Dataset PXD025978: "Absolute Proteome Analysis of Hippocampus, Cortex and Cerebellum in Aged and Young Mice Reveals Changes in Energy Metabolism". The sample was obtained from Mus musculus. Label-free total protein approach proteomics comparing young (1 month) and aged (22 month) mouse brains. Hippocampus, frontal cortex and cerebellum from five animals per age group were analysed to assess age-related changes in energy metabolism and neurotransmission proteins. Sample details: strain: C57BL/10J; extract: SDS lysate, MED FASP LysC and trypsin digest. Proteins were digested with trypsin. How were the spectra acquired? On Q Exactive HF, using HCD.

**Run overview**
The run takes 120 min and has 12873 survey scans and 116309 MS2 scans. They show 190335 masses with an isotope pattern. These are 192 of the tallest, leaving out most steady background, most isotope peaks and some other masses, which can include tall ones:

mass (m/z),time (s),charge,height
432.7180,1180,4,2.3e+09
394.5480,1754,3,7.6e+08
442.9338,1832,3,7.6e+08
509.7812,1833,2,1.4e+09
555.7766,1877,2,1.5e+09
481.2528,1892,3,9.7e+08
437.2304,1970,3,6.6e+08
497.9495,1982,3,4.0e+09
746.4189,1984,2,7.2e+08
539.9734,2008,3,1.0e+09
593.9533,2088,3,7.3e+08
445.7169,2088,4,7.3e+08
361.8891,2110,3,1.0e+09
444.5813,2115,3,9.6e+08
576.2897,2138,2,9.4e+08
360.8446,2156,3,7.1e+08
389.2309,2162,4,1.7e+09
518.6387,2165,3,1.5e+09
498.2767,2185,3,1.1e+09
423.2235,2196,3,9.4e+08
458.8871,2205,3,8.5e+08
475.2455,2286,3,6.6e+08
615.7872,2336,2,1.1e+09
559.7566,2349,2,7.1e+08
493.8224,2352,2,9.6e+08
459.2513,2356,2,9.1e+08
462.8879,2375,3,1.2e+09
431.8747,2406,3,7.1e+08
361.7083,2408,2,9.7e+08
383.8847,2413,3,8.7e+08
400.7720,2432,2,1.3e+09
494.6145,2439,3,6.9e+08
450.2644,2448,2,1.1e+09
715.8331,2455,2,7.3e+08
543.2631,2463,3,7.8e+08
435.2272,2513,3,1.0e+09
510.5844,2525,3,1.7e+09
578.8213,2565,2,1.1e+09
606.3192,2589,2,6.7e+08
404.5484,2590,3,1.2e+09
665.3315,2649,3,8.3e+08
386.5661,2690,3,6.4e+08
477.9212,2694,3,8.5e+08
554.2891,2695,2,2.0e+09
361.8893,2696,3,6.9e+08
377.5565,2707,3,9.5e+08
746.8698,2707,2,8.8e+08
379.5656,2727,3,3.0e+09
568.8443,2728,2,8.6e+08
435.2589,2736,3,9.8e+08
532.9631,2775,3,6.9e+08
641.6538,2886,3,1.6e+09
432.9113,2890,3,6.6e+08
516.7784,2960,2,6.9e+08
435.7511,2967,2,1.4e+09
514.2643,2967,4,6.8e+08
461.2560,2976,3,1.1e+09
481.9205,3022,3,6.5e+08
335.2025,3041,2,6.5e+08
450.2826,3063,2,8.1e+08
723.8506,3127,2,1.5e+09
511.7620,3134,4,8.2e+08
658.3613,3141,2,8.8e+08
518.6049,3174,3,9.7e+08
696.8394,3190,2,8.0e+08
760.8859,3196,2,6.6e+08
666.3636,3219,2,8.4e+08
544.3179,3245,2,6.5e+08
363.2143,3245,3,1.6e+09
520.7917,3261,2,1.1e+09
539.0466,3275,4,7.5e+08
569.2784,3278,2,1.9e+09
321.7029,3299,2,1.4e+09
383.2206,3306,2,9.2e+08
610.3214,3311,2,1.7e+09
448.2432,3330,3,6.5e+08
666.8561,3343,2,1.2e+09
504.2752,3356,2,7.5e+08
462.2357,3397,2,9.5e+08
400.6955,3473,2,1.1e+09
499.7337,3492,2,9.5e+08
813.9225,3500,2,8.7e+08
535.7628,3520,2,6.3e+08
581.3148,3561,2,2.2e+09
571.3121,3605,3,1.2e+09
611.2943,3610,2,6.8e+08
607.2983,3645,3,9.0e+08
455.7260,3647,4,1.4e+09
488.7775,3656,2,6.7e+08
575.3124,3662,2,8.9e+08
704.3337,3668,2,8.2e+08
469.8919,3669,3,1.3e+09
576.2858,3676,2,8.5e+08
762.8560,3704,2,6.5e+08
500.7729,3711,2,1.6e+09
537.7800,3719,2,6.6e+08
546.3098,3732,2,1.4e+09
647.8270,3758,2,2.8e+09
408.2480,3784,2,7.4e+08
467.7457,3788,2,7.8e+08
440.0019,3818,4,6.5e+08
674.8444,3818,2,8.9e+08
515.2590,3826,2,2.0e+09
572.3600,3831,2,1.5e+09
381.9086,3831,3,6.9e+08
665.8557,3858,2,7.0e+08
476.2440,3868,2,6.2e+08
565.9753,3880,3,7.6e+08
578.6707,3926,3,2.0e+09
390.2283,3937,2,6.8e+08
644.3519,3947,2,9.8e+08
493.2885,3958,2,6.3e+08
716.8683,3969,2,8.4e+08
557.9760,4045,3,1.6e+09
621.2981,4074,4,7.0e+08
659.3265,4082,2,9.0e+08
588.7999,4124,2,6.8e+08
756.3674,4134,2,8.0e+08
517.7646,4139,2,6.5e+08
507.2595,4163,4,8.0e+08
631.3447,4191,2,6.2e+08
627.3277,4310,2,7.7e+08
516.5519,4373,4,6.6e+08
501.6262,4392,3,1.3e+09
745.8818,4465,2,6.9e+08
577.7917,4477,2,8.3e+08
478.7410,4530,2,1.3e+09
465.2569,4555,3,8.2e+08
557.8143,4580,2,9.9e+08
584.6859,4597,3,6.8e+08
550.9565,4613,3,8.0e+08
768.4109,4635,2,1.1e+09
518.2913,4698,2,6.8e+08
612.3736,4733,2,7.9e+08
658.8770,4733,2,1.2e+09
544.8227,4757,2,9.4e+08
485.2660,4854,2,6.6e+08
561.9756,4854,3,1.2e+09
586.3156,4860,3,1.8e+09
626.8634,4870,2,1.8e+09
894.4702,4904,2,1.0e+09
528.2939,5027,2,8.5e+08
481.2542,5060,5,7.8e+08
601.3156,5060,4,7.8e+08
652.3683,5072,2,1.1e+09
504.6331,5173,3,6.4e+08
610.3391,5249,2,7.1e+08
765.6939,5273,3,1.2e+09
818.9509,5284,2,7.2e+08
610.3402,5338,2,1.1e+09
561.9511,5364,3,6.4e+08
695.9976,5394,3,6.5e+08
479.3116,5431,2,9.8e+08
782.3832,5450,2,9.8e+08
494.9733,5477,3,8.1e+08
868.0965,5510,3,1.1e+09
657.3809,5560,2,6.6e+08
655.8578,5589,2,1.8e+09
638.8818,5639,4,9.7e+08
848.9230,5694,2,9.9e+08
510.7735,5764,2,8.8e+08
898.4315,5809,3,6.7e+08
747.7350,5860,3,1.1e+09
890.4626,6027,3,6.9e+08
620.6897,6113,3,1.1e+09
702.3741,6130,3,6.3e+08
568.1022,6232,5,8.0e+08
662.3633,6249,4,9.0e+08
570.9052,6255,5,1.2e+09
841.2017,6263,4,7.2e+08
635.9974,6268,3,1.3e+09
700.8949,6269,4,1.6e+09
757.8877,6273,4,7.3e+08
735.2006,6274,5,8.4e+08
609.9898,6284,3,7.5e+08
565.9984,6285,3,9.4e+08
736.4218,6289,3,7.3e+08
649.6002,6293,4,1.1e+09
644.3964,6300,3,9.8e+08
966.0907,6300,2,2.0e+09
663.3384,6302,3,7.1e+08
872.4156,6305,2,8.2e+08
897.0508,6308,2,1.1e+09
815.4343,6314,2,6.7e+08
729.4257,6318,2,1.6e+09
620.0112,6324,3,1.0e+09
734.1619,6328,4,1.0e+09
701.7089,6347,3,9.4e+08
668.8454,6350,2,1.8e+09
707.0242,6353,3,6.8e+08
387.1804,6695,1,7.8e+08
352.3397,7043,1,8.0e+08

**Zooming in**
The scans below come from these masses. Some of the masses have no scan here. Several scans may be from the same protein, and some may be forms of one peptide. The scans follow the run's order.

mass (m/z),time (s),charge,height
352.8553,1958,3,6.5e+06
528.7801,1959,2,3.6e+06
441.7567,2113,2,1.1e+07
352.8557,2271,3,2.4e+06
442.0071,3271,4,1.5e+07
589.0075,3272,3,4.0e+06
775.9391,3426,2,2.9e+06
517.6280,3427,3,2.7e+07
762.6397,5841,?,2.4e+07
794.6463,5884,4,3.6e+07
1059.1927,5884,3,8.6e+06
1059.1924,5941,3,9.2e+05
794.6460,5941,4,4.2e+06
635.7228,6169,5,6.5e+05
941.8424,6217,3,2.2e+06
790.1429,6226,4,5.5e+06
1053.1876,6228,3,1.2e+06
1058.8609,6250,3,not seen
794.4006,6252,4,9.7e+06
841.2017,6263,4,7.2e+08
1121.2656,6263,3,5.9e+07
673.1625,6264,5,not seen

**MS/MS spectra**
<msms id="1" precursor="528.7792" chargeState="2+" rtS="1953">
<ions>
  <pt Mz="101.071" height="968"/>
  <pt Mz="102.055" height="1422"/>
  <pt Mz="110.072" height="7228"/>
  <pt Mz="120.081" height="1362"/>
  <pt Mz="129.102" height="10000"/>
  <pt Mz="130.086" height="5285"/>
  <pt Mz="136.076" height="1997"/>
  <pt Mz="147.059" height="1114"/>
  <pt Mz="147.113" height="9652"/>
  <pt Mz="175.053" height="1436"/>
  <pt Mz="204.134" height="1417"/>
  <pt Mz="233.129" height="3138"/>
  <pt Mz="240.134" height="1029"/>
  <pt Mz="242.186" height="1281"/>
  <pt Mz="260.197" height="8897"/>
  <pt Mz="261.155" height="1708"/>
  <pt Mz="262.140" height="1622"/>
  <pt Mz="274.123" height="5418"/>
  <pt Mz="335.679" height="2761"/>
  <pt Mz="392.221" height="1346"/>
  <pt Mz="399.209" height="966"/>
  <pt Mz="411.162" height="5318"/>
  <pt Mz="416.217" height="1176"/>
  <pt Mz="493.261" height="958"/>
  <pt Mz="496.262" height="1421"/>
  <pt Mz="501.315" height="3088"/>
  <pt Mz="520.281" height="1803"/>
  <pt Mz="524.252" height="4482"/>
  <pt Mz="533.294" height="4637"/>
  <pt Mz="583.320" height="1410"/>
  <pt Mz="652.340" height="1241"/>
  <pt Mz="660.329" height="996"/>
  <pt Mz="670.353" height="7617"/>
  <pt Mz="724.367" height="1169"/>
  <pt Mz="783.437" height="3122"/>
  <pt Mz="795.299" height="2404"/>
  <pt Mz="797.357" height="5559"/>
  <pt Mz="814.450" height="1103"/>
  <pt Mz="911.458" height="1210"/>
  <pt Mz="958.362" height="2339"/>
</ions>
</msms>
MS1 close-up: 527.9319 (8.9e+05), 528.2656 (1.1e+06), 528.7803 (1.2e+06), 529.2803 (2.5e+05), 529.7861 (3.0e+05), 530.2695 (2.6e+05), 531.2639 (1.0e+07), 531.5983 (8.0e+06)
Peak identities: {"147.113": "y1", "260.197": "y2", "533.294": "y5", "670.353": "y6", "335.679": "y6^2+", "783.437": "y7", "392.221": "y7^2+", "493.261": "y9^2+", "175.053": "b2", "274.123": "b3", "797.357": "b8", "129.102": "y1-18", "130.086": "y1-17", "242.186": "y2-18", "652.340": "y6-18", "147.059": "a2", "411.162": "internal HGTD", "110.072": "imm H"}
First choice: ACVIHGTDLK (0.99)
Protein: Sodium/potassium-transporting ATPase subunit alpha-3 (Atp1a3, Q6PIC6)

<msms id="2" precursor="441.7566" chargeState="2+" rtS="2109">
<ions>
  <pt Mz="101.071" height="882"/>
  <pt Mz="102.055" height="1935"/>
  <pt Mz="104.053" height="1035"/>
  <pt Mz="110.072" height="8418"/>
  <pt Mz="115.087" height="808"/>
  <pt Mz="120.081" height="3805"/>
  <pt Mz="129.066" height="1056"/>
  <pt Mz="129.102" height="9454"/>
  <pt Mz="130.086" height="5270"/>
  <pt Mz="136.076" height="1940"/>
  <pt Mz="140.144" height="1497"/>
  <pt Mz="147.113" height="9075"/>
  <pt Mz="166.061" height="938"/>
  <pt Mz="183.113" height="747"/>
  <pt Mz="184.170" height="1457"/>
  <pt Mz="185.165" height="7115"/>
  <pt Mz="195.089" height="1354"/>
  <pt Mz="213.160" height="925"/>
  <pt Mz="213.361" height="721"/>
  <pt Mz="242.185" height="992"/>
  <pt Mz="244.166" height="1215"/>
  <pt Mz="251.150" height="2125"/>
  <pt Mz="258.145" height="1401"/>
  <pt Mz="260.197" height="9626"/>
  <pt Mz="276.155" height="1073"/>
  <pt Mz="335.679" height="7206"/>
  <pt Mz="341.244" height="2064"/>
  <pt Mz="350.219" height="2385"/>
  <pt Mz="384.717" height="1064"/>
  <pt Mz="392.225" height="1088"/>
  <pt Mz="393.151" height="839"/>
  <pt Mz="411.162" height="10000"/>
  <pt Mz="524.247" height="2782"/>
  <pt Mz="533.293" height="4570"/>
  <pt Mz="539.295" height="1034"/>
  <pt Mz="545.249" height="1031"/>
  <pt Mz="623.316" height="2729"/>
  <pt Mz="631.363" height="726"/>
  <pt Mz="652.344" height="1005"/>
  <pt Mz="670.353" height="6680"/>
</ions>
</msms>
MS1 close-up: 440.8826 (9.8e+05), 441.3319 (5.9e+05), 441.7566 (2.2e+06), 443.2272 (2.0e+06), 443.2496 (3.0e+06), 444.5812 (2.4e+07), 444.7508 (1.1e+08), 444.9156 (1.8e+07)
Against scan 1, the neutral mass is about 174.05 Da lighter. Recurring here: scan 1's y1, y2, y5, y6, y6^2+ and y7^2+. Moved by the same mass: scan 1's b8 to 623.316 (b6 here).
Peak identities: {"147.113": "y1", "260.197": "y2", "533.293": "y5", "670.353": "y6", "335.679": "y6^2+", "392.225": "y7^2+", "213.160": "b2", "350.219": "b3", "623.316": "b6", "129.102": "y1-18", "130.086": "y1-17", "242.185": "y2-18", "258.145": "y5-18^2+", "652.344": "y6-18", "185.165": "a2", "195.089": "internal HG", "251.150": "internal IH", "411.162": "internal HGTD", "110.072": "imm H"}
First choice: VIHGTDLK (0.98)
Protein: Sodium/potassium-transporting ATPase subunit alpha-3 (Atp1a3, Q6PIC6)

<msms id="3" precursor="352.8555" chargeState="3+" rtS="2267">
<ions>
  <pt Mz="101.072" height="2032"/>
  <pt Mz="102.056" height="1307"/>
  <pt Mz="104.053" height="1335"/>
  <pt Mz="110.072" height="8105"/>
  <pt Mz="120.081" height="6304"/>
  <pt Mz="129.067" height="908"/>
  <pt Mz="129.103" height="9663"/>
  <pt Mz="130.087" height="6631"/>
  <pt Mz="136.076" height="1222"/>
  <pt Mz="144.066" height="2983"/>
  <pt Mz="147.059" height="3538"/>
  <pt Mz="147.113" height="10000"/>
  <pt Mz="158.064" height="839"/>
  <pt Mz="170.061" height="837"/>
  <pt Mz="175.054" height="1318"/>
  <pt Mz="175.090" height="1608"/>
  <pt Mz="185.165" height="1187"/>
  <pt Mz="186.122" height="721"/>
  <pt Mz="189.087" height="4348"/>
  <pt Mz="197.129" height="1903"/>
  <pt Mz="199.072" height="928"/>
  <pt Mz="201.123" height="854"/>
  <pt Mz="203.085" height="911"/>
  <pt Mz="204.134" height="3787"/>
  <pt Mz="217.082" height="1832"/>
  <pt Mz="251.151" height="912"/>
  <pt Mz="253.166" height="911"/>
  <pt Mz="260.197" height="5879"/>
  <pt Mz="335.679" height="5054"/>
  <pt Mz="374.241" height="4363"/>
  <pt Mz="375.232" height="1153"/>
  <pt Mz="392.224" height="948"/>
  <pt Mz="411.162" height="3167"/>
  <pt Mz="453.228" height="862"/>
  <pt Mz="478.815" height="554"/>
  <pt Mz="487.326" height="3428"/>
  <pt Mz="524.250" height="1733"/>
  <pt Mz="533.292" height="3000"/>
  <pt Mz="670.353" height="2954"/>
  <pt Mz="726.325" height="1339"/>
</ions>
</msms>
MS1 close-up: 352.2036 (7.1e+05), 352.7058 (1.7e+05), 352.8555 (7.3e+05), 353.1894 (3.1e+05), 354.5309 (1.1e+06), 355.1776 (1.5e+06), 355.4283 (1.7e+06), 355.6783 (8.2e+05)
Same neutral mass as scan 1, at another charge, but 5 min later. Shared peaks include scan 1's b2, y1, y2, y5, y6, y6^2+ and y7^2+.
Peak identities: {"147.113": "y1", "260.197": "y2", "533.292": "y5", "670.353": "y6", "335.679": "y6^2+", "392.224": "y7^2+", "175.054": "b2", "129.103": "y1-18", "130.087": "y1-17", "147.059": "a2", "175.090": "internal CV-28", "189.087": "internal TD-28", "199.072": "internal TD-18", "203.085": "internal CV", "217.082": "internal TD", "251.151": "internal IH", "411.162": "internal HGTD", "453.228": "internal CVIH", "110.072": "imm H"}
First choice: ACVIHGTDLK (0.99)
Protein: Sodium/potassium-transporting ATPase subunit alpha-3 (Atp1a3, Q6PIC6)

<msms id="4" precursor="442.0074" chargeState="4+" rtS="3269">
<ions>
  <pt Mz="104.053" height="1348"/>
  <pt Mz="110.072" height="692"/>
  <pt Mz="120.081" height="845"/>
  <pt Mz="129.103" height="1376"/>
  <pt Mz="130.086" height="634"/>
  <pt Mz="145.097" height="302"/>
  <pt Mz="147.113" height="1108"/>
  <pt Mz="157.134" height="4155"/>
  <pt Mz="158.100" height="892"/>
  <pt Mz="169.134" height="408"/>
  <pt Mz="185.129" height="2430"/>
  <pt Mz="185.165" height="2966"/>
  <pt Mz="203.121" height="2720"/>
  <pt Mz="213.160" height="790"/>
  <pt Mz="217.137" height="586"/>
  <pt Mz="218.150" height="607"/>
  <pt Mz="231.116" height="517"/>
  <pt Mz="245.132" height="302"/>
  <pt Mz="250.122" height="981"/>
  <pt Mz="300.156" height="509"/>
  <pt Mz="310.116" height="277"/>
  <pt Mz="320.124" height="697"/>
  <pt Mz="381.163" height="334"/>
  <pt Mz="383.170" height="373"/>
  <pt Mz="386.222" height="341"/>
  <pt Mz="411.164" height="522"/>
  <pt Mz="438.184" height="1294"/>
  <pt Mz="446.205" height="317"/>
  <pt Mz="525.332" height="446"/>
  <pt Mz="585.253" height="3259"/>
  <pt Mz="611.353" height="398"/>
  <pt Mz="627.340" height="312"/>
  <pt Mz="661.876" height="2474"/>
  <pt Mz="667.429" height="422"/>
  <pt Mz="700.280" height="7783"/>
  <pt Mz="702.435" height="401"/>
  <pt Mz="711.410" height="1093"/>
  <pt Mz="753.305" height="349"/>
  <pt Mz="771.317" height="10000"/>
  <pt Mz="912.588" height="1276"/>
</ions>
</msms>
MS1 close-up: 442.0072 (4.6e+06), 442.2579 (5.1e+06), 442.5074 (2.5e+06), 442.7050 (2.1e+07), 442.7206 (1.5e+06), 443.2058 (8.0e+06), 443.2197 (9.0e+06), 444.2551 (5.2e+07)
Peak identities: {"147.113": "y1", "218.150": "y2", "912.588": "y9", "525.332": "y10^2+", "611.353": "y12^2+", "661.876": "y13^2+", "711.410": "y14^2+", "213.160": "b2", "129.103": "y1-18", "130.086": "y1-17", "185.165": "a2", "310.116": "internal GDH", "411.164": "internal TGDH", "104.053": "imm M", "110.072": "imm H"}
First choice: VIMVTGDHPITAKAIAK (0.99)
Protein: Sodium/potassium-transporting ATPase subunit alpha-3 (Atp1a3, Q6PIC6) (or a close relative)
Further peaks fit a co-eluting peptide: IADFGMCK/2 at m/z 442.70, with b2 185.129, y2 250.122, b3 300.156, y3 381.163, y4 438.184, y5 585.253, y6 700.280, y7 771.317

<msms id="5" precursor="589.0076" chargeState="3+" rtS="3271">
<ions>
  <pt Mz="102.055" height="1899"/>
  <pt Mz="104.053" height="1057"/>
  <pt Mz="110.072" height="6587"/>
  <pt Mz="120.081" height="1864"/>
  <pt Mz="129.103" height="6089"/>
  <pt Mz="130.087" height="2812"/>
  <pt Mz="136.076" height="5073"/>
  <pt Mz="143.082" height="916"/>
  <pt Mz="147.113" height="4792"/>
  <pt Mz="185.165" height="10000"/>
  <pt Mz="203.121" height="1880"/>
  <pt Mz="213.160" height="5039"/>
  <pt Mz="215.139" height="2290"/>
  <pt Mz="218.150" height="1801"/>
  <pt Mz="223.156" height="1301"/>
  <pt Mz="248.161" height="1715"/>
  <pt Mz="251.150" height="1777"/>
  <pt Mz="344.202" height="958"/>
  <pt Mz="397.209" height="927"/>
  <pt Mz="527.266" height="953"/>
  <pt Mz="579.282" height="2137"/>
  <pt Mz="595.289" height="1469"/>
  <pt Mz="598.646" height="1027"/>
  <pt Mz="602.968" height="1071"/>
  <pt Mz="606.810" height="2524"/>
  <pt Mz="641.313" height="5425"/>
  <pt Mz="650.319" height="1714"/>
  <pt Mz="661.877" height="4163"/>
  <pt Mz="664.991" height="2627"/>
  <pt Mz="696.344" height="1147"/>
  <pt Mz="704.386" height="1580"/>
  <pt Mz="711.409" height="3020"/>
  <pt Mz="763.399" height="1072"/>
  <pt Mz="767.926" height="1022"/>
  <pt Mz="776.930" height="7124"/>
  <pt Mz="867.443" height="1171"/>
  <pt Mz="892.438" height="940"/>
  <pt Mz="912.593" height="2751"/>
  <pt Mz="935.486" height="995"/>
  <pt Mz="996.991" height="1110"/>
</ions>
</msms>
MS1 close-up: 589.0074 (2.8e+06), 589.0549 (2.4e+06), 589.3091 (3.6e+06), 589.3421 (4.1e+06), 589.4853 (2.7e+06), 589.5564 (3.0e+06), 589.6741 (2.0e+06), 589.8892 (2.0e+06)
The same neutral mass as scan 4, at another charge and at about the same time. Recurring here: scan 4's b2, y1, y2, y9, y13^2+ and y14^2+.
Peak identities: {"147.113": "y1", "218.150": "y2", "912.593": "y9", "661.877": "y13^2+", "711.409": "y14^2+", "776.930": "y15^2+", "213.160": "b2", "344.202": "b3", "129.103": "y1-18", "130.087": "y1-17", "767.926": "y15-18^2+", "185.165": "a2", "215.139": "internal IT", "104.053": "imm M", "110.072": "imm H"}
First choice: VIMVTGDHPITAKAIAK (0.90)
Protein: Sodium/potassium-transporting ATPase subunit alpha-3 (Atp1a3, Q6PIC6) (or a close relative)

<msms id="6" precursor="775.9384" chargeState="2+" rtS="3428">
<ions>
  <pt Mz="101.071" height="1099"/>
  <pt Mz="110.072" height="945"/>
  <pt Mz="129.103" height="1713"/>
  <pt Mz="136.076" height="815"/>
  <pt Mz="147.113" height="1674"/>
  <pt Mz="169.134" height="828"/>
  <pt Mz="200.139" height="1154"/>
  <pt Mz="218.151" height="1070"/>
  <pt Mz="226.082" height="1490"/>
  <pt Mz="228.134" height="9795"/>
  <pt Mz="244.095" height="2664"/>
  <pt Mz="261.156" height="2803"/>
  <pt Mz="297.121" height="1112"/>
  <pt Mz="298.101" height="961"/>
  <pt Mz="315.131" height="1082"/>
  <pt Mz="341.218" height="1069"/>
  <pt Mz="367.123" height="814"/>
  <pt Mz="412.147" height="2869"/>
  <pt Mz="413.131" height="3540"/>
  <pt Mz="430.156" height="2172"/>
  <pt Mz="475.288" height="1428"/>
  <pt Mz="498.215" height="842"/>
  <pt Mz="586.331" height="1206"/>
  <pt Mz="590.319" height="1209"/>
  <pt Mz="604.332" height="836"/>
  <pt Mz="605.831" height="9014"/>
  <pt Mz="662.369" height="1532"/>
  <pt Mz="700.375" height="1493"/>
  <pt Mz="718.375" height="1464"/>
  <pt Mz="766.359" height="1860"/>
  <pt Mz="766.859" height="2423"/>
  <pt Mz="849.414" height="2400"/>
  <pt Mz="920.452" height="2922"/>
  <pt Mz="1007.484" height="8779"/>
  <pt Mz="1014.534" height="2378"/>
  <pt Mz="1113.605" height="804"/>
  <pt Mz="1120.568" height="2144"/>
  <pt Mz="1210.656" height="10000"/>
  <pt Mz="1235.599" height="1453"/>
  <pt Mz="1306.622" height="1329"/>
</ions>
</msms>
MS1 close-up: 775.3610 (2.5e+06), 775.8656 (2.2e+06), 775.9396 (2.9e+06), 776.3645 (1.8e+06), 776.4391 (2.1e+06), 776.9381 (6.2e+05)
Peak identities: {"147.113": "y1", "218.151": "y2", "586.331": "y5", "700.375": "y6", "1014.534": "y9", "1113.605": "y10", "1210.656": "y11", "605.831": "y11^2+", "662.369": "y12^2+", "228.134": "b2", "341.218": "b3", "129.103": "y1-18", "200.139": "a2", "101.071": "imm Q"}
First choice: LNIPVSQVNPRDAK (0.99)
Protein: Sodium/potassium-transporting ATPase subunit alpha-3 (Atp1a3, Q6PIC6)

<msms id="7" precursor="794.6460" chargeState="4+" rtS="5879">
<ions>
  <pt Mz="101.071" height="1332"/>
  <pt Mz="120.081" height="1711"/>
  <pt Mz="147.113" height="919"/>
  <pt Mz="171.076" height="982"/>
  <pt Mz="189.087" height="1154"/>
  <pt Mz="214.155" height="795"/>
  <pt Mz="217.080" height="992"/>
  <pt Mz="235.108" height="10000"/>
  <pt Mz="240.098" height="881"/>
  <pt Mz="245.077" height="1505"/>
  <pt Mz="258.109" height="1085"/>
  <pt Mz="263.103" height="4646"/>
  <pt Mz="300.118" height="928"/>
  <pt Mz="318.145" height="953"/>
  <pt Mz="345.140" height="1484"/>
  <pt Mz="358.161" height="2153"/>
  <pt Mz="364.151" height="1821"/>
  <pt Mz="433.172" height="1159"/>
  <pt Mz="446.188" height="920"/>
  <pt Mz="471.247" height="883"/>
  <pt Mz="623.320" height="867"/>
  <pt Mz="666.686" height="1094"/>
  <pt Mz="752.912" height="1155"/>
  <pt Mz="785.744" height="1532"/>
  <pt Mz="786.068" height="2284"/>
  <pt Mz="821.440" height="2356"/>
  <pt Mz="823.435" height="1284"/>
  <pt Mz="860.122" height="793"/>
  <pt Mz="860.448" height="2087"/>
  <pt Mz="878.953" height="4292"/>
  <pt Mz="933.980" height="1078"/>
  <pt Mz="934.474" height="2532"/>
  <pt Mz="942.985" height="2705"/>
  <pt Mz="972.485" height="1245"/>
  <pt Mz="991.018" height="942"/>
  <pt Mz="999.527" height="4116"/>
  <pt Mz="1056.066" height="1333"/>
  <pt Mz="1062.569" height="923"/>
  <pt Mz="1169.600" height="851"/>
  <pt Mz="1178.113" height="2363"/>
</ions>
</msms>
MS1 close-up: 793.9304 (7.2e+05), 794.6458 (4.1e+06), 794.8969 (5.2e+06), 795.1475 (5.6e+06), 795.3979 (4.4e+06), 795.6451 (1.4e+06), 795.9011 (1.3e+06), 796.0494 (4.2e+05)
Peak identities: {"147.113": "y1", "1062.569": "y9", "752.912": "y13^2+", "821.440": "y14^2+", "878.953": "y15^2+", "942.985": "y16^2+", "999.527": "y17^2+", "666.686": "y17^3+", "1056.066": "y18^2+", "1178.113": "y20^2+", "785.744": "y20^3+", "823.435": "y21^3+", "263.103": "b2", "364.151": "b3", "933.980": "y16-18^2+", "934.474": "y16-17^2+", "991.018": "y17-17^2+", "1169.600": "y20-17^2+", "433.172": "b4-18", "235.108": "a2", "171.076": "internal TS-18", "189.087": "internal TS", "240.098": "internal EQ-18", "245.077": "internal DE", "258.109": "internal EQ", "345.140": "internal SEQ", "358.161": "internal IDE", "446.188": "internal TSEQ", "471.247": "internal IDEI", "101.071": "imm Q", "120.081": "imm F"}
First choice: DFTSEQIDEILQN(deam)HTEIVFARTSPQQK (0.90)
Protein: Sodium/potassium-transporting ATPase subunit alpha-3 (Atp1a3, Q6PIC6)

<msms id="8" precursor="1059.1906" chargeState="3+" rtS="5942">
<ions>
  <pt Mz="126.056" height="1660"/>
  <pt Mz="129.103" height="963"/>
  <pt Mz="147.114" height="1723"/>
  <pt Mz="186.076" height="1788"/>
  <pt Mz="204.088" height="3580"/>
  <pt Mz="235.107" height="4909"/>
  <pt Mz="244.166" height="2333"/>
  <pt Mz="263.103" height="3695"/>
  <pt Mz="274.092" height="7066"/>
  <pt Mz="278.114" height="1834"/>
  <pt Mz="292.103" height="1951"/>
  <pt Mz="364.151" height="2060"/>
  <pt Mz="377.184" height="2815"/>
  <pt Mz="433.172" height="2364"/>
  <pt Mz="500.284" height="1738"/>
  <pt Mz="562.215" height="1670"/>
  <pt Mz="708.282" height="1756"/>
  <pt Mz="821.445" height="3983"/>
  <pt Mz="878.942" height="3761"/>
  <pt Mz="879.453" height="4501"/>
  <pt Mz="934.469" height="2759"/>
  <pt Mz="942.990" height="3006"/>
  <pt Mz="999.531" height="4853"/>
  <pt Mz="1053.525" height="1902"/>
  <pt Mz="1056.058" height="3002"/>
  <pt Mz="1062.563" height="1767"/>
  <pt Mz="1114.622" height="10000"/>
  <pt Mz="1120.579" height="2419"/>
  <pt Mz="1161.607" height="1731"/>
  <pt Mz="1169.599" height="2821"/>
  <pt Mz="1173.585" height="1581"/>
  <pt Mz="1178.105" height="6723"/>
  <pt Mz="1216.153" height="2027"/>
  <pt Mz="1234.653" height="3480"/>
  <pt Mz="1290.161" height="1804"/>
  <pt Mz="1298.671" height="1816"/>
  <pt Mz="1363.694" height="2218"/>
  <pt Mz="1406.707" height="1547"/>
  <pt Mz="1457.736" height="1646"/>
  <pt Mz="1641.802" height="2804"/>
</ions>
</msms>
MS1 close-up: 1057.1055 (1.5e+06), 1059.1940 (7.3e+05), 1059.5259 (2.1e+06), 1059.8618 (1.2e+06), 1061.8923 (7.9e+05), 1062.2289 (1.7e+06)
Same neutral mass as scan 7, in a different charge state. The peaks in common include scan 7's y1, y9, y14^2+, y15^2+, y16^2+, y17^2+, y18^2+ and y20^2+.
Peak identities: {"147.114": "y1", "500.284": "y4", "1062.563": "y9", "821.445": "y14^2+", "878.942": "y15^2+", "942.990": "y16^2+", "999.531": "y17^2+", "1056.058": "y18^2+", "1120.579": "y19^2+", "1178.105": "y20^2+", "1234.653": "y21^2+", "1298.671": "y22^2+", "1406.707": "y24^2+", "263.103": "b2", "364.151": "b3", "708.282": "b6", "129.103": "y1-18", "934.469": "y16-17^2+", "1169.599": "y20-17^2+", "1290.161": "y22-17^2+", "433.172": "b4-18", "562.215": "b5-18", "235.107": "a2", "1053.525": "prec-17^3+"}
First choice: DFTSEQIDEILQN(deam)HTEIVFARTSPQQK (0.95)
Protein: Sodium/potassium-transporting ATPase subunit alpha-3 (Atp1a3, Q6PIC6)

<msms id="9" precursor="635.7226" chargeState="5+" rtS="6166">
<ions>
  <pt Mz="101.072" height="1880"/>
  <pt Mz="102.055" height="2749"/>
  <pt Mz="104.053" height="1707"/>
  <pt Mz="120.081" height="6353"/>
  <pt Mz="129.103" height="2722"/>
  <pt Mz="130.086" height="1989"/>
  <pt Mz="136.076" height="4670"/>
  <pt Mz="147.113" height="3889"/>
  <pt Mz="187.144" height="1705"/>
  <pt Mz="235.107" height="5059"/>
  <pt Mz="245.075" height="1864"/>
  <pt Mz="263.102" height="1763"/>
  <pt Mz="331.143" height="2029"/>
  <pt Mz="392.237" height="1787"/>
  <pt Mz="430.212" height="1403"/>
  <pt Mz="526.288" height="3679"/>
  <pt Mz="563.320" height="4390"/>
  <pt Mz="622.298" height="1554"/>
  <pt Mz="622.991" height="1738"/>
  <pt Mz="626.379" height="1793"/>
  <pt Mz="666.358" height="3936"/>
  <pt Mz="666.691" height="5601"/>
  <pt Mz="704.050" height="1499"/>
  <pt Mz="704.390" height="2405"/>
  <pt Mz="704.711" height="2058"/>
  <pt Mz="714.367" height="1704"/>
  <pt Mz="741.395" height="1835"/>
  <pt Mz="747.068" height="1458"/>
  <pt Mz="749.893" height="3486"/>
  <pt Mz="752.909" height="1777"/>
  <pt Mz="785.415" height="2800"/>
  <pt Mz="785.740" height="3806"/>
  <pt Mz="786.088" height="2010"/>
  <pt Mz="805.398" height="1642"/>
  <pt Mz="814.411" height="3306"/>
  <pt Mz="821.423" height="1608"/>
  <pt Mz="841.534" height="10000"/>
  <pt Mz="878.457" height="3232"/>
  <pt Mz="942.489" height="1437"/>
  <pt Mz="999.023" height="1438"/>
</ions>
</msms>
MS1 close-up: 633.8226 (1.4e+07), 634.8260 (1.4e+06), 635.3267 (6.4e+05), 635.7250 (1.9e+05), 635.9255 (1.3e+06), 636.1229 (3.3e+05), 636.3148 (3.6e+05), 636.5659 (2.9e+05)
Against scan 8, the neutral mass is about 0.97 Da lighter. Recurring here: that scan's b2 and y1. Moved by the same mass, divided by the ion's charge: scan 8's y15^2+ to 878.457, y16^2+ to 942.489, y17^2+ to 999.023.
Peak identities: {"147.113": "y1", "752.909": "y13^2+", "821.423": "y14^2+", "878.457": "y15^2+", "942.489": "y16^2+", "999.023": "y17^2+", "666.358": "y17^3+", "704.050": "y18^3+", "747.068": "y19^3+", "785.415": "y20^3+", "263.102": "b2", "129.103": "y1-18", "130.086": "y1-17", "235.107": "a2", "101.072": "imm Q", "102.055": "imm E", "120.081": "imm F", "666.691": "y17^3+ 13C", "704.390": "y18^3+ 13C"}
First choice: DFTSEQIDEILQNHTEIVFARTSPQQK (0.90)
Protein: Sodium/potassium-transporting ATPase subunit alpha-3 (Atp1a3, Q6PIC6)

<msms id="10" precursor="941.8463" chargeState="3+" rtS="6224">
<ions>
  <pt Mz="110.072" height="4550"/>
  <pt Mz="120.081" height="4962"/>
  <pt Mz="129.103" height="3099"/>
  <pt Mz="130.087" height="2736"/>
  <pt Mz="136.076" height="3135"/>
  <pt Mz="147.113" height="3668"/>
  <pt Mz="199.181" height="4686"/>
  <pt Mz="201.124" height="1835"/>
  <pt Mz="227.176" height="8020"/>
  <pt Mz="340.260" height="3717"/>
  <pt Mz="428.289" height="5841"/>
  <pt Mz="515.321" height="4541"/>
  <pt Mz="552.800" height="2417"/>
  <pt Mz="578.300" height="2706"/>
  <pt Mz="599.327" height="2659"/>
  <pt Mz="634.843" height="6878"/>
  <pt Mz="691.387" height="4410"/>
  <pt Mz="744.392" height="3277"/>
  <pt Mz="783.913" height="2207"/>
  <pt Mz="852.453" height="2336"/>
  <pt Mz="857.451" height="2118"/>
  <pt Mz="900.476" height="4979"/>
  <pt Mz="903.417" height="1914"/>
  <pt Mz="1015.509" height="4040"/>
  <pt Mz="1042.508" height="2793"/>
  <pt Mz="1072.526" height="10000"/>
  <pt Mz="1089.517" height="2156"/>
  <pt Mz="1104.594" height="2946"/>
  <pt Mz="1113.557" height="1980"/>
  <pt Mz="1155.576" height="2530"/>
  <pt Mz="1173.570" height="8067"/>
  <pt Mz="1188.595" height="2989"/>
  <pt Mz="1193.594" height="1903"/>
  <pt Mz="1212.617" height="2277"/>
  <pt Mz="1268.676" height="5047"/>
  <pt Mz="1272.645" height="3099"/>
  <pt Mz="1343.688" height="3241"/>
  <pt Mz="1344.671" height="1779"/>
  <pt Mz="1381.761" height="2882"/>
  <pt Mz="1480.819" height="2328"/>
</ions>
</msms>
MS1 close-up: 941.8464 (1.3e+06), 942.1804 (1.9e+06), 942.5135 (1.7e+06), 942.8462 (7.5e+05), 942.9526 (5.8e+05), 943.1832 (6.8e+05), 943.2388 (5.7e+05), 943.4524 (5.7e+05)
Peak identities: {"147.113": "y1", "428.289": "y4", "515.321": "y5", "744.392": "y7", "900.476": "y9", "1015.509": "y10", "1072.526": "y11", "1173.570": "y12", "1272.645": "y13", "1343.688": "y14", "227.176": "b2", "340.260": "b3", "599.327": "b11^2+", "1268.676": "b12", "634.843": "b12^2+", "1381.761": "b13", "691.387": "b13^2+", "1480.819": "b14", "129.103": "y1-18", "130.087": "y1-17", "1155.576": "y12-18", "199.181": "a2", "201.124": "internal VT"}
First choice: LIIVEGCQRQGAIVAVTGDGVNDSPALK (0.90)
Protein: Sodium/potassium-transporting ATPase subunit alpha-3 (Atp1a3, Q6PIC6) (or a close relative)

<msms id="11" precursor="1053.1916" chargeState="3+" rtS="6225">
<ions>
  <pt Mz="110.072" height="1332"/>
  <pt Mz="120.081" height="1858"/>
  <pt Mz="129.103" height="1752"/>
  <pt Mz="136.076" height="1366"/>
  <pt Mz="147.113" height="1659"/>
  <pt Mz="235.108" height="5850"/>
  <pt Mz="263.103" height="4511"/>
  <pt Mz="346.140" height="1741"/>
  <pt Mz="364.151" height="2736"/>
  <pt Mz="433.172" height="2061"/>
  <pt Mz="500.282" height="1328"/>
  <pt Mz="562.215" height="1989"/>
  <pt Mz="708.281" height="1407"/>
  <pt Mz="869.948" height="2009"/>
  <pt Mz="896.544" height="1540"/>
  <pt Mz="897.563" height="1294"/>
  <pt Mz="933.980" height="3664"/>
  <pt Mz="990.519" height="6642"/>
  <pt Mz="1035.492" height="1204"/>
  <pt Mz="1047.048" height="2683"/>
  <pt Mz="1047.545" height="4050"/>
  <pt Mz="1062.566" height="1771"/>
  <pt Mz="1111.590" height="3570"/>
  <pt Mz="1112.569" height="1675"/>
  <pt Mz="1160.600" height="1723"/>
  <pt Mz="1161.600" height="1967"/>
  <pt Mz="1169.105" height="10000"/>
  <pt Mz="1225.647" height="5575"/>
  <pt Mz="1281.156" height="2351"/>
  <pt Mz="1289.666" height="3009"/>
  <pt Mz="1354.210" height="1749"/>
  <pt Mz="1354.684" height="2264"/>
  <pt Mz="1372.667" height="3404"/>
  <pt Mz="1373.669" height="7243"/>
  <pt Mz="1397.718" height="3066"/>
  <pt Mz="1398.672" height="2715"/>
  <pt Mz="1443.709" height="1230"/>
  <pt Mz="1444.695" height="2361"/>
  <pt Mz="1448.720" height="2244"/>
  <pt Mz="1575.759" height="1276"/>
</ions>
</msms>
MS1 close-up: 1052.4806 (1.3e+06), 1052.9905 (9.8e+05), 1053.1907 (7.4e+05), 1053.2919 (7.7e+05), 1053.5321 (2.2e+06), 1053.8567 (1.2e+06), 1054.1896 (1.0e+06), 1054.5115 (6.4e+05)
Against scan 9, the neutral mass is about 17.02 Da lighter. Shared peaks include that scan's b2 and y1. Moved by the same mass, divided by the ion's charge: scan 9's y15^2+ to 869.948, y16^2+ to 933.980, y17^2+ to 990.519.
Peak identities: {"147.113": "y1", "500.282": "y4", "1062.566": "y9", "869.948": "y15^2+", "933.980": "y16^2+", "990.519": "y17^2+", "1047.048": "y18^2+", "1111.590": "y19^2+", "1169.105": "y20^2+", "1225.647": "y21^2+", "1289.666": "y22^2+", "1354.210": "y23^2+", "1397.718": "y24^2+", "263.103": "b2", "364.151": "b3", "708.281": "b6", "129.103": "y1-18", "1160.600": "y20-17^2+", "1281.156": "y22-17^2+", "346.140": "b3-18", "433.172": "b4-18", "562.215": "b5-18", "235.108": "a2", "110.072": "imm H", "120.081": "imm F", "1047.545": "y18^2+ 13C"}
First choice: DFTSEQIDEILQN(-nh3)HTEIVFARTSPQQK (0.65); alternatively something unlisted (0.35)
Protein: Sodium/potassium-transporting ATPase subunit alpha-3 (Atp1a3, Q6PIC6), if the peptide is right

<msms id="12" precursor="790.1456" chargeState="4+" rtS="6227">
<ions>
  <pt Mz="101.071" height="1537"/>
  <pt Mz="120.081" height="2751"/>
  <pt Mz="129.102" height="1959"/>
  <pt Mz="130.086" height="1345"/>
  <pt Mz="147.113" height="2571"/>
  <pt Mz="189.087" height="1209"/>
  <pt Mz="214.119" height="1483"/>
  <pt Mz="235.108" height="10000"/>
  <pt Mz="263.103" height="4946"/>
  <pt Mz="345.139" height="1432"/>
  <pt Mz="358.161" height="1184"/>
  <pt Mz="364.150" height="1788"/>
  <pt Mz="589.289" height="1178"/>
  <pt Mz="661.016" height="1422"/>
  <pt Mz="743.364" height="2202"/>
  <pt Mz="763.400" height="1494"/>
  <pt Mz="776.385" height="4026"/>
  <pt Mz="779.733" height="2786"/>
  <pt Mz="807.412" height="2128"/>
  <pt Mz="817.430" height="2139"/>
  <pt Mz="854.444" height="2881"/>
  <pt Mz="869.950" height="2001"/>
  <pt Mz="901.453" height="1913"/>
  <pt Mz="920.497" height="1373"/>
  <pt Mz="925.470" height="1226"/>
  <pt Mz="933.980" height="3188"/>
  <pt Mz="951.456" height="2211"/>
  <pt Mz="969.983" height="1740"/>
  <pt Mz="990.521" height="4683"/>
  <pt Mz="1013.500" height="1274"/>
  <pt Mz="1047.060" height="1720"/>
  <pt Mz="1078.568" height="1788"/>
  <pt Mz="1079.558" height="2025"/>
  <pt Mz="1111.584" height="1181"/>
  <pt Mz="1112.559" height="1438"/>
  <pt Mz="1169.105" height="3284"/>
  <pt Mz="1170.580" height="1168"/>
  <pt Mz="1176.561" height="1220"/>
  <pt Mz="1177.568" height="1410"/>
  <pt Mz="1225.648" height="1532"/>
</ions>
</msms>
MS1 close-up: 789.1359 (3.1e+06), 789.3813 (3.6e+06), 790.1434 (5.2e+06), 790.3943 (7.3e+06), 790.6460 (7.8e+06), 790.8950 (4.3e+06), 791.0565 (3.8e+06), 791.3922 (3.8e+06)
Peak identities: {"147.113": "y1", "869.950": "y15^2+", "933.980": "y16^2+", "990.521": "y17^2+", "1047.060": "y18^2+", "1111.584": "y19^2+", "1169.105": "y20^2+", "779.733": "y20^3+", "1225.648": "y21^2+", "817.430": "y21^3+", "263.103": "b2", "364.150": "b3", "129.102": "y1-18", "130.086": "y1-17", "925.470": "y16-17^2+", "235.108": "a2", "189.087": "internal TS", "345.139": "internal SEQ", "358.161": "internal IDE", "101.071": "imm Q", "120.081": "imm F"}
First choice: DFTSEQIDEILQN(-nh3)HTEIVFARTSPQQK (0.20); alternatively DFTSEQIDEILQNHTEIVFARTSPQ(-nh3)QK (0.05); alternatively DFTSEQIDEILQNHTEIVFARTSPQQ(-nh3)K (0.05); alternatively something unlisted (0.70)
Protein: Sodium/potassium-transporting ATPase subunit alpha-3 (Atp1a3, Q6PIC6), if the peptide is right

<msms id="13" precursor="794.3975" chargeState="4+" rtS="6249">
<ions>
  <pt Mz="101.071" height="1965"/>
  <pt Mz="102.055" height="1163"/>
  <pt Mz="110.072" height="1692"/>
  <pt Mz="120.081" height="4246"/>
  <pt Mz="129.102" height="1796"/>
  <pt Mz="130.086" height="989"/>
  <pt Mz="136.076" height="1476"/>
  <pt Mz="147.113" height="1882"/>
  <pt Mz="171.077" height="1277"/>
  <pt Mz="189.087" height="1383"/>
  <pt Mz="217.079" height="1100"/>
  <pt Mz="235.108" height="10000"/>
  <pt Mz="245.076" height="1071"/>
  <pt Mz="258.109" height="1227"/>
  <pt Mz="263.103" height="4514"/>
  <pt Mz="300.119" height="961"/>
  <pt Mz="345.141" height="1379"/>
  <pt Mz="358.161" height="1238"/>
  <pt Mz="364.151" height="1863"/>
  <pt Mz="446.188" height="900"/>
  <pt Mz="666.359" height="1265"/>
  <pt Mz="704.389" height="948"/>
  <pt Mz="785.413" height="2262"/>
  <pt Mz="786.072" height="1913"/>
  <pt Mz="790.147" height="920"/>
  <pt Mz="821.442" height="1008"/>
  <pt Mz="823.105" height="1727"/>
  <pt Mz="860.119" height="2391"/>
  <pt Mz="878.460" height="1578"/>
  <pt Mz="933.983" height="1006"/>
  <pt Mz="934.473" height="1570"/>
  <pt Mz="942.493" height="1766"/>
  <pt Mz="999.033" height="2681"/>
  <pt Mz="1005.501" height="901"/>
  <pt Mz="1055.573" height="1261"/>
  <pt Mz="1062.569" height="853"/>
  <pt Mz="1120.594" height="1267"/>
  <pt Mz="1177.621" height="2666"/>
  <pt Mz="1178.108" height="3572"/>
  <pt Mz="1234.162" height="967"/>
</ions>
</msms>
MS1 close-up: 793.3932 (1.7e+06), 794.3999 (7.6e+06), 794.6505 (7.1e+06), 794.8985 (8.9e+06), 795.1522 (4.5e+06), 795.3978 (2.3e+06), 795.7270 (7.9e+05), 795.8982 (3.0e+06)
The same neutral mass as scan 9, in a different charge state. The peaks in common include scan 9's b2, y1, y14^2+, y15^2+, y16^2+, y17^2+, y17^3+ and y20^3+.
Peak identities: {"147.113": "y1", "1062.569": "y9", "821.442": "y14^2+", "878.460": "y15^2+", "942.493": "y16^2+", "999.033": "y17^2+", "666.359": "y17^3+", "1055.573": "y18^2+", "1177.621": "y20^2+", "785.413": "y20^3+", "1234.162": "y21^2+", "823.105": "y21^3+", "263.103": "b2", "364.151": "b3", "129.102": "y1-18", "130.086": "y1-17", "933.983": "y16-17^2+", "235.108": "a2", "790.147": "prec-17^4+", "171.077": "internal TS-18", "189.087": "internal TS", "245.076": "internal DE", "258.109": "internal EQ", "345.141": "internal SEQ", "358.161": "internal IDE", "446.188": "internal TSEQ", "101.071": "imm Q", "102.055": "imm E", "110.072": "imm H", "120.081": "imm F"}
First choice: DFTSEQIDEILQNHTEIVFARTSPQQK (0.90)
Protein: Sodium/potassium-transporting ATPase subunit alpha-3 (Atp1a3, Q6PIC6)

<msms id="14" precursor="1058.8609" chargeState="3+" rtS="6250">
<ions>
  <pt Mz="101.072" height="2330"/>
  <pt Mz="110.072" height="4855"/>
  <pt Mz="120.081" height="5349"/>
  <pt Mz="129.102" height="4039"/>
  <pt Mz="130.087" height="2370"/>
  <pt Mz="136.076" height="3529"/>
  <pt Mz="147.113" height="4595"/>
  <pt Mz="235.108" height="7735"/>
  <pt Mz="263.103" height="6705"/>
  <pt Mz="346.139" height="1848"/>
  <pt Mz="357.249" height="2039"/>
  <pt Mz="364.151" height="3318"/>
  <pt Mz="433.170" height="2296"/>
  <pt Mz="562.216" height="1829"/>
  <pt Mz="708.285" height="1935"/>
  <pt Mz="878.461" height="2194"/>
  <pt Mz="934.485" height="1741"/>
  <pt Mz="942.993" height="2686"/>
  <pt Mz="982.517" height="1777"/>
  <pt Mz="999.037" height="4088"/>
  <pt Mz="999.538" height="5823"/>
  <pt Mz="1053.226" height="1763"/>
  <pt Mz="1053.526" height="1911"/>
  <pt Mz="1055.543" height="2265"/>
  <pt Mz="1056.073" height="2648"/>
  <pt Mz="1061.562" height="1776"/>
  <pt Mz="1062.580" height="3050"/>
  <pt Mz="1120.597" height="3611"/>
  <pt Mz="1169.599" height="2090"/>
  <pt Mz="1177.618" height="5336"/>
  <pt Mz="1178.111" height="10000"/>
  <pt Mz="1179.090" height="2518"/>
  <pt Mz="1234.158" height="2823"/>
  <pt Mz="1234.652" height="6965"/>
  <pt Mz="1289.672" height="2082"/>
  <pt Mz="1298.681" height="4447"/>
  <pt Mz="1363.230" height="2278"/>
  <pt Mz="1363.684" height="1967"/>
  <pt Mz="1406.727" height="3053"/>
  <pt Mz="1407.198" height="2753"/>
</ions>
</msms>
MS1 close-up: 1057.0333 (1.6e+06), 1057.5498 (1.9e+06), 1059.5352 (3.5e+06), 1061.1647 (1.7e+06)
Same neutral mass as scan 13, in a different charge state and at about the same time. Shared peaks include scan 13's b2, b3, y1, y9, y15^2+, y17^2+, y20^2+ and y21^2+.
Peak identities: {"147.113": "y1", "1062.580": "y9", "878.461": "y15^2+", "999.037": "y17^2+", "1177.618": "y20^2+", "1234.158": "y21^2+", "263.103": "b2", "364.151": "b3", "708.285": "b6", "129.102": "y1-18", "130.087": "y1-17", "1289.672": "y22-17^2+", "346.139": "b3-18", "433.170": "b4-18", "562.216": "b5-18", "235.108": "a2", "101.072": "imm Q", "110.072": "imm H", "120.081": "imm F", "999.538": "y17^2+ 13C", "1178.111": "y20^2+ 13C", "1234.652": "y21^2+ 13C"}
First choice: DFTSEQIDEILQNHTEIVFARTSPQQK (0.90)
Protein: Sodium/potassium-transporting ATPase subunit alpha-3 (Atp1a3, Q6PIC6)

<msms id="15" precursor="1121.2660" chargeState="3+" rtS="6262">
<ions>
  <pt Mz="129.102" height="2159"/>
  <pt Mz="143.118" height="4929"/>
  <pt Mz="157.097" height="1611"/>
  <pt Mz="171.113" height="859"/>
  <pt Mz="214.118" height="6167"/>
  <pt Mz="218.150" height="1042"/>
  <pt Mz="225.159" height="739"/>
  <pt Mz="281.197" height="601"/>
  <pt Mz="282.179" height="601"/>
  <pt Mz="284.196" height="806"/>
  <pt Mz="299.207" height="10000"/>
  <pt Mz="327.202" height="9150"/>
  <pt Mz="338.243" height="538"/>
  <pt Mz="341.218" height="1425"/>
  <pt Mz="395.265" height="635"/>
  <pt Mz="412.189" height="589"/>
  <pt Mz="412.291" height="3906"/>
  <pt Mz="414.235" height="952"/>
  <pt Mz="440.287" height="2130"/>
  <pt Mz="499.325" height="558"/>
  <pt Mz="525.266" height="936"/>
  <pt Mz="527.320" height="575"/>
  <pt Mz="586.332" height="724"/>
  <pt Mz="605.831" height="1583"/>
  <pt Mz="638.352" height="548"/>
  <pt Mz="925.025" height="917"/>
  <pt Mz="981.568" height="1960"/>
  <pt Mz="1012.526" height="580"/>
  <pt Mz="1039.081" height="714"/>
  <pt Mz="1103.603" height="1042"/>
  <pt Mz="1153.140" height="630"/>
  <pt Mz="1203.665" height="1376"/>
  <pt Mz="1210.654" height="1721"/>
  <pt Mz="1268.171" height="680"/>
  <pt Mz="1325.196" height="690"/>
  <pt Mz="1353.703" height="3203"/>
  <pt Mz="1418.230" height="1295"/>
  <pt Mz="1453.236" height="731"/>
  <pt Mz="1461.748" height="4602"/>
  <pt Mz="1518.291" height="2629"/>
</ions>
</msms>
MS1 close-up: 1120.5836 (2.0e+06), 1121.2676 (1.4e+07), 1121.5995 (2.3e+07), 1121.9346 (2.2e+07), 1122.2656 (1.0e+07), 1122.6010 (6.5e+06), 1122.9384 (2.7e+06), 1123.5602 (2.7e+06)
Compared with scan 6, this peptide measures about 1810.91 Da heavier. Recurring here: that scan's y2, y5, y11 and y11^2+.
Peak identities: {"218.150": "y2", "586.332": "y5", "1210.654": "y11", "605.831": "y11^2+", "925.025": "y17^2+", "981.568": "y18^2+", "1039.081": "y19^2+", "1103.603": "y20^2+", "1153.140": "y21^2+", "1203.665": "y22^2+", "1268.171": "y23^2+", "1325.196": "y24^2+", "1353.703": "y25^2+", "1418.230": "y26^2+", "1461.748": "y27^2+", "1518.291": "y28^2+", "157.097": "b2", "214.118": "b3", "327.202": "b4", "440.287": "b5", "527.320": "b6", "1453.236": "y27-17^2+", "638.352": "b7-18", "129.102": "a2", "299.207": "a4", "412.291": "a5", "499.325": "a6", "143.118": "internal GI-28", "171.113": "internal GI", "284.196": "internal GII", "341.218": "internal LNI", "414.235": "internal VSQV"}
First choice: GVGIISEGNETVEDIAARLNIPVSQVNPRDAK (0.99)
Protein: Sodium/potassium-transporting ATPase subunit alpha-3 (Atp1a3, Q6PIC6)

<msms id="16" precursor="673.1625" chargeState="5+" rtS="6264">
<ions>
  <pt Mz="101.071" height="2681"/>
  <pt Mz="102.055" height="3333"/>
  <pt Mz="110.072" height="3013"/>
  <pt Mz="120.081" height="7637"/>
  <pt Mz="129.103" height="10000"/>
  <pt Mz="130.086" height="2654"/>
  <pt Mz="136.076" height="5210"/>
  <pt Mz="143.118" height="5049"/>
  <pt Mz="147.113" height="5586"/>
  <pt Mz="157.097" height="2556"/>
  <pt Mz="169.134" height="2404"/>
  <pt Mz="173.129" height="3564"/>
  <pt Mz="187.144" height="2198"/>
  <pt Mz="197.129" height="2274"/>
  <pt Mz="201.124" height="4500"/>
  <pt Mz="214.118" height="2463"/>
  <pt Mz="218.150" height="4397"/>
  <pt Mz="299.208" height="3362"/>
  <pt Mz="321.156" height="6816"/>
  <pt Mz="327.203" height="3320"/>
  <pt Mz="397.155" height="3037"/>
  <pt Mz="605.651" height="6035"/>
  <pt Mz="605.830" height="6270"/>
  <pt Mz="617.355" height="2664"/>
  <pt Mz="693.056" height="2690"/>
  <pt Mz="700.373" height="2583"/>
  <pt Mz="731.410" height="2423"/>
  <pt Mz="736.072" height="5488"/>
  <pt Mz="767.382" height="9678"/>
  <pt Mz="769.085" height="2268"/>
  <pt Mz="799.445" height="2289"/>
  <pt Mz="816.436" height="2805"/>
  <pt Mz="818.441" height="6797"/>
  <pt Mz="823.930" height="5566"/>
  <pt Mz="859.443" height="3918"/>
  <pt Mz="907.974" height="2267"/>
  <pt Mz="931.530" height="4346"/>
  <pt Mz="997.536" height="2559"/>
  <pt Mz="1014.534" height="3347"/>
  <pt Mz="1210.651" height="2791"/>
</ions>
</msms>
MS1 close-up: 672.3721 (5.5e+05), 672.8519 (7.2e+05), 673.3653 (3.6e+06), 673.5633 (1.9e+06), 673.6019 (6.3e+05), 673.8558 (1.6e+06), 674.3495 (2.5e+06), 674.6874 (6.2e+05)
Same neutral mass as scan 15, at another charge and at about the same time. Recurring here: that scan's b2, b3, b4, y2, y11 and y11^2+.
Peak identities: {"147.113": "y1", "218.150": "y2", "700.373": "y6", "799.445": "y7", "1014.534": "y9", "1210.651": "y11", "605.830": "y11^2+", "693.056": "y19^3+", "736.072": "y20^3+", "769.085": "y21^3+", "157.097": "b2", "214.118": "b3", "327.203": "b4", "130.086": "y1-17", "201.124": "y2-17", "129.103": "a2", "299.208": "a4", "101.071": "imm Q", "102.055": "imm E"}
First choice: GVGIISEGNETVEDIAARLNIPVSQVNPRDAK (0.90)
Protein: Sodium/potassium-transporting ATPase subunit alpha-3 (Atp1a3, Q6PIC6)

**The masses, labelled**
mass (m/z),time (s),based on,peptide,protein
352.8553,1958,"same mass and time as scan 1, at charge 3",ACVIHGTDLK,Atp1a3
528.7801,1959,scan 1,ACVIHGTDLK,Atp1a3
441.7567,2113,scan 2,VIHGTDLK,Atp1a3
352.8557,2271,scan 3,ACVIHGTDLK,Atp1a3
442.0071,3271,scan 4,VIMVTGDHPITAKAIAK,Atp1a3 (or a close relative)
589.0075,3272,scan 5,VIMVTGDHPITAKAIAK,Atp1a3 (or a close relative)
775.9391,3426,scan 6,LNIPVSQVNPRDAK,Atp1a3
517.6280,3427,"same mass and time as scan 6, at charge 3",LNIPVSQVNPRDAK,Atp1a3
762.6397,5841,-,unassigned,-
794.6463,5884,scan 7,DFTSEQIDEILQN(deam)HTEIVFARTSPQQK,Atp1a3
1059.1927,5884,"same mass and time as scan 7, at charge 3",DFTSEQIDEILQN(deam)HTEIVFARTSPQQK,Atp1a3
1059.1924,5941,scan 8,DFTSEQIDEILQN(deam)HTEIVFARTSPQQK,Atp1a3
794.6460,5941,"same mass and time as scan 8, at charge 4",DFTSEQIDEILQN(deam)HTEIVFARTSPQQK,Atp1a3
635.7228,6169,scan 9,DFTSEQIDEILQNHTEIVFARTSPQQK,Atp1a3
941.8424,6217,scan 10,LIIVEGCQRQGAIVAVTGDGVNDSPALK,Atp1a3 (or a close relative)
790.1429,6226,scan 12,DFTSEQIDEILQN(-nh3)HTEIVFARTSPQQK (only a guess),"Atp1a3, if the peptide is right"
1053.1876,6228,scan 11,DFTSEQIDEILQN(-nh3)HTEIVFARTSPQQK (uncertain),"Atp1a3, if the peptide is right"
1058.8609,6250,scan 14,DFTSEQIDEILQNHTEIVFARTSPQQK,Atp1a3
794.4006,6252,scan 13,DFTSEQIDEILQNHTEIVFARTSPQQK,Atp1a3
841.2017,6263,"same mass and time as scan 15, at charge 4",GVGIISEGNETVEDIAARLNIPVSQVNPRDAK,Atp1a3
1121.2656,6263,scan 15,GVGIISEGNETVEDIAARLNIPVSQVNPRDAK,Atp1a3
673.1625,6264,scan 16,GVGIISEGNETVEDIAARLNIPVSQVNPRDAK,Atp1a3

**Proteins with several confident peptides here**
- Scans 1, 2, 3, 4, 5, 6, 7, 8, 9, 10, 13, 14, 15 and 16: 7 peptides of Sodium/potassium-transporting ATPase subunit alpha-3 (Atp1a3, Q6PIC6). These scans cover residues 603-716 of its 1013 residues. 2 of the peptides could also come from a close relative. Scans 11 and 12 may belong here too.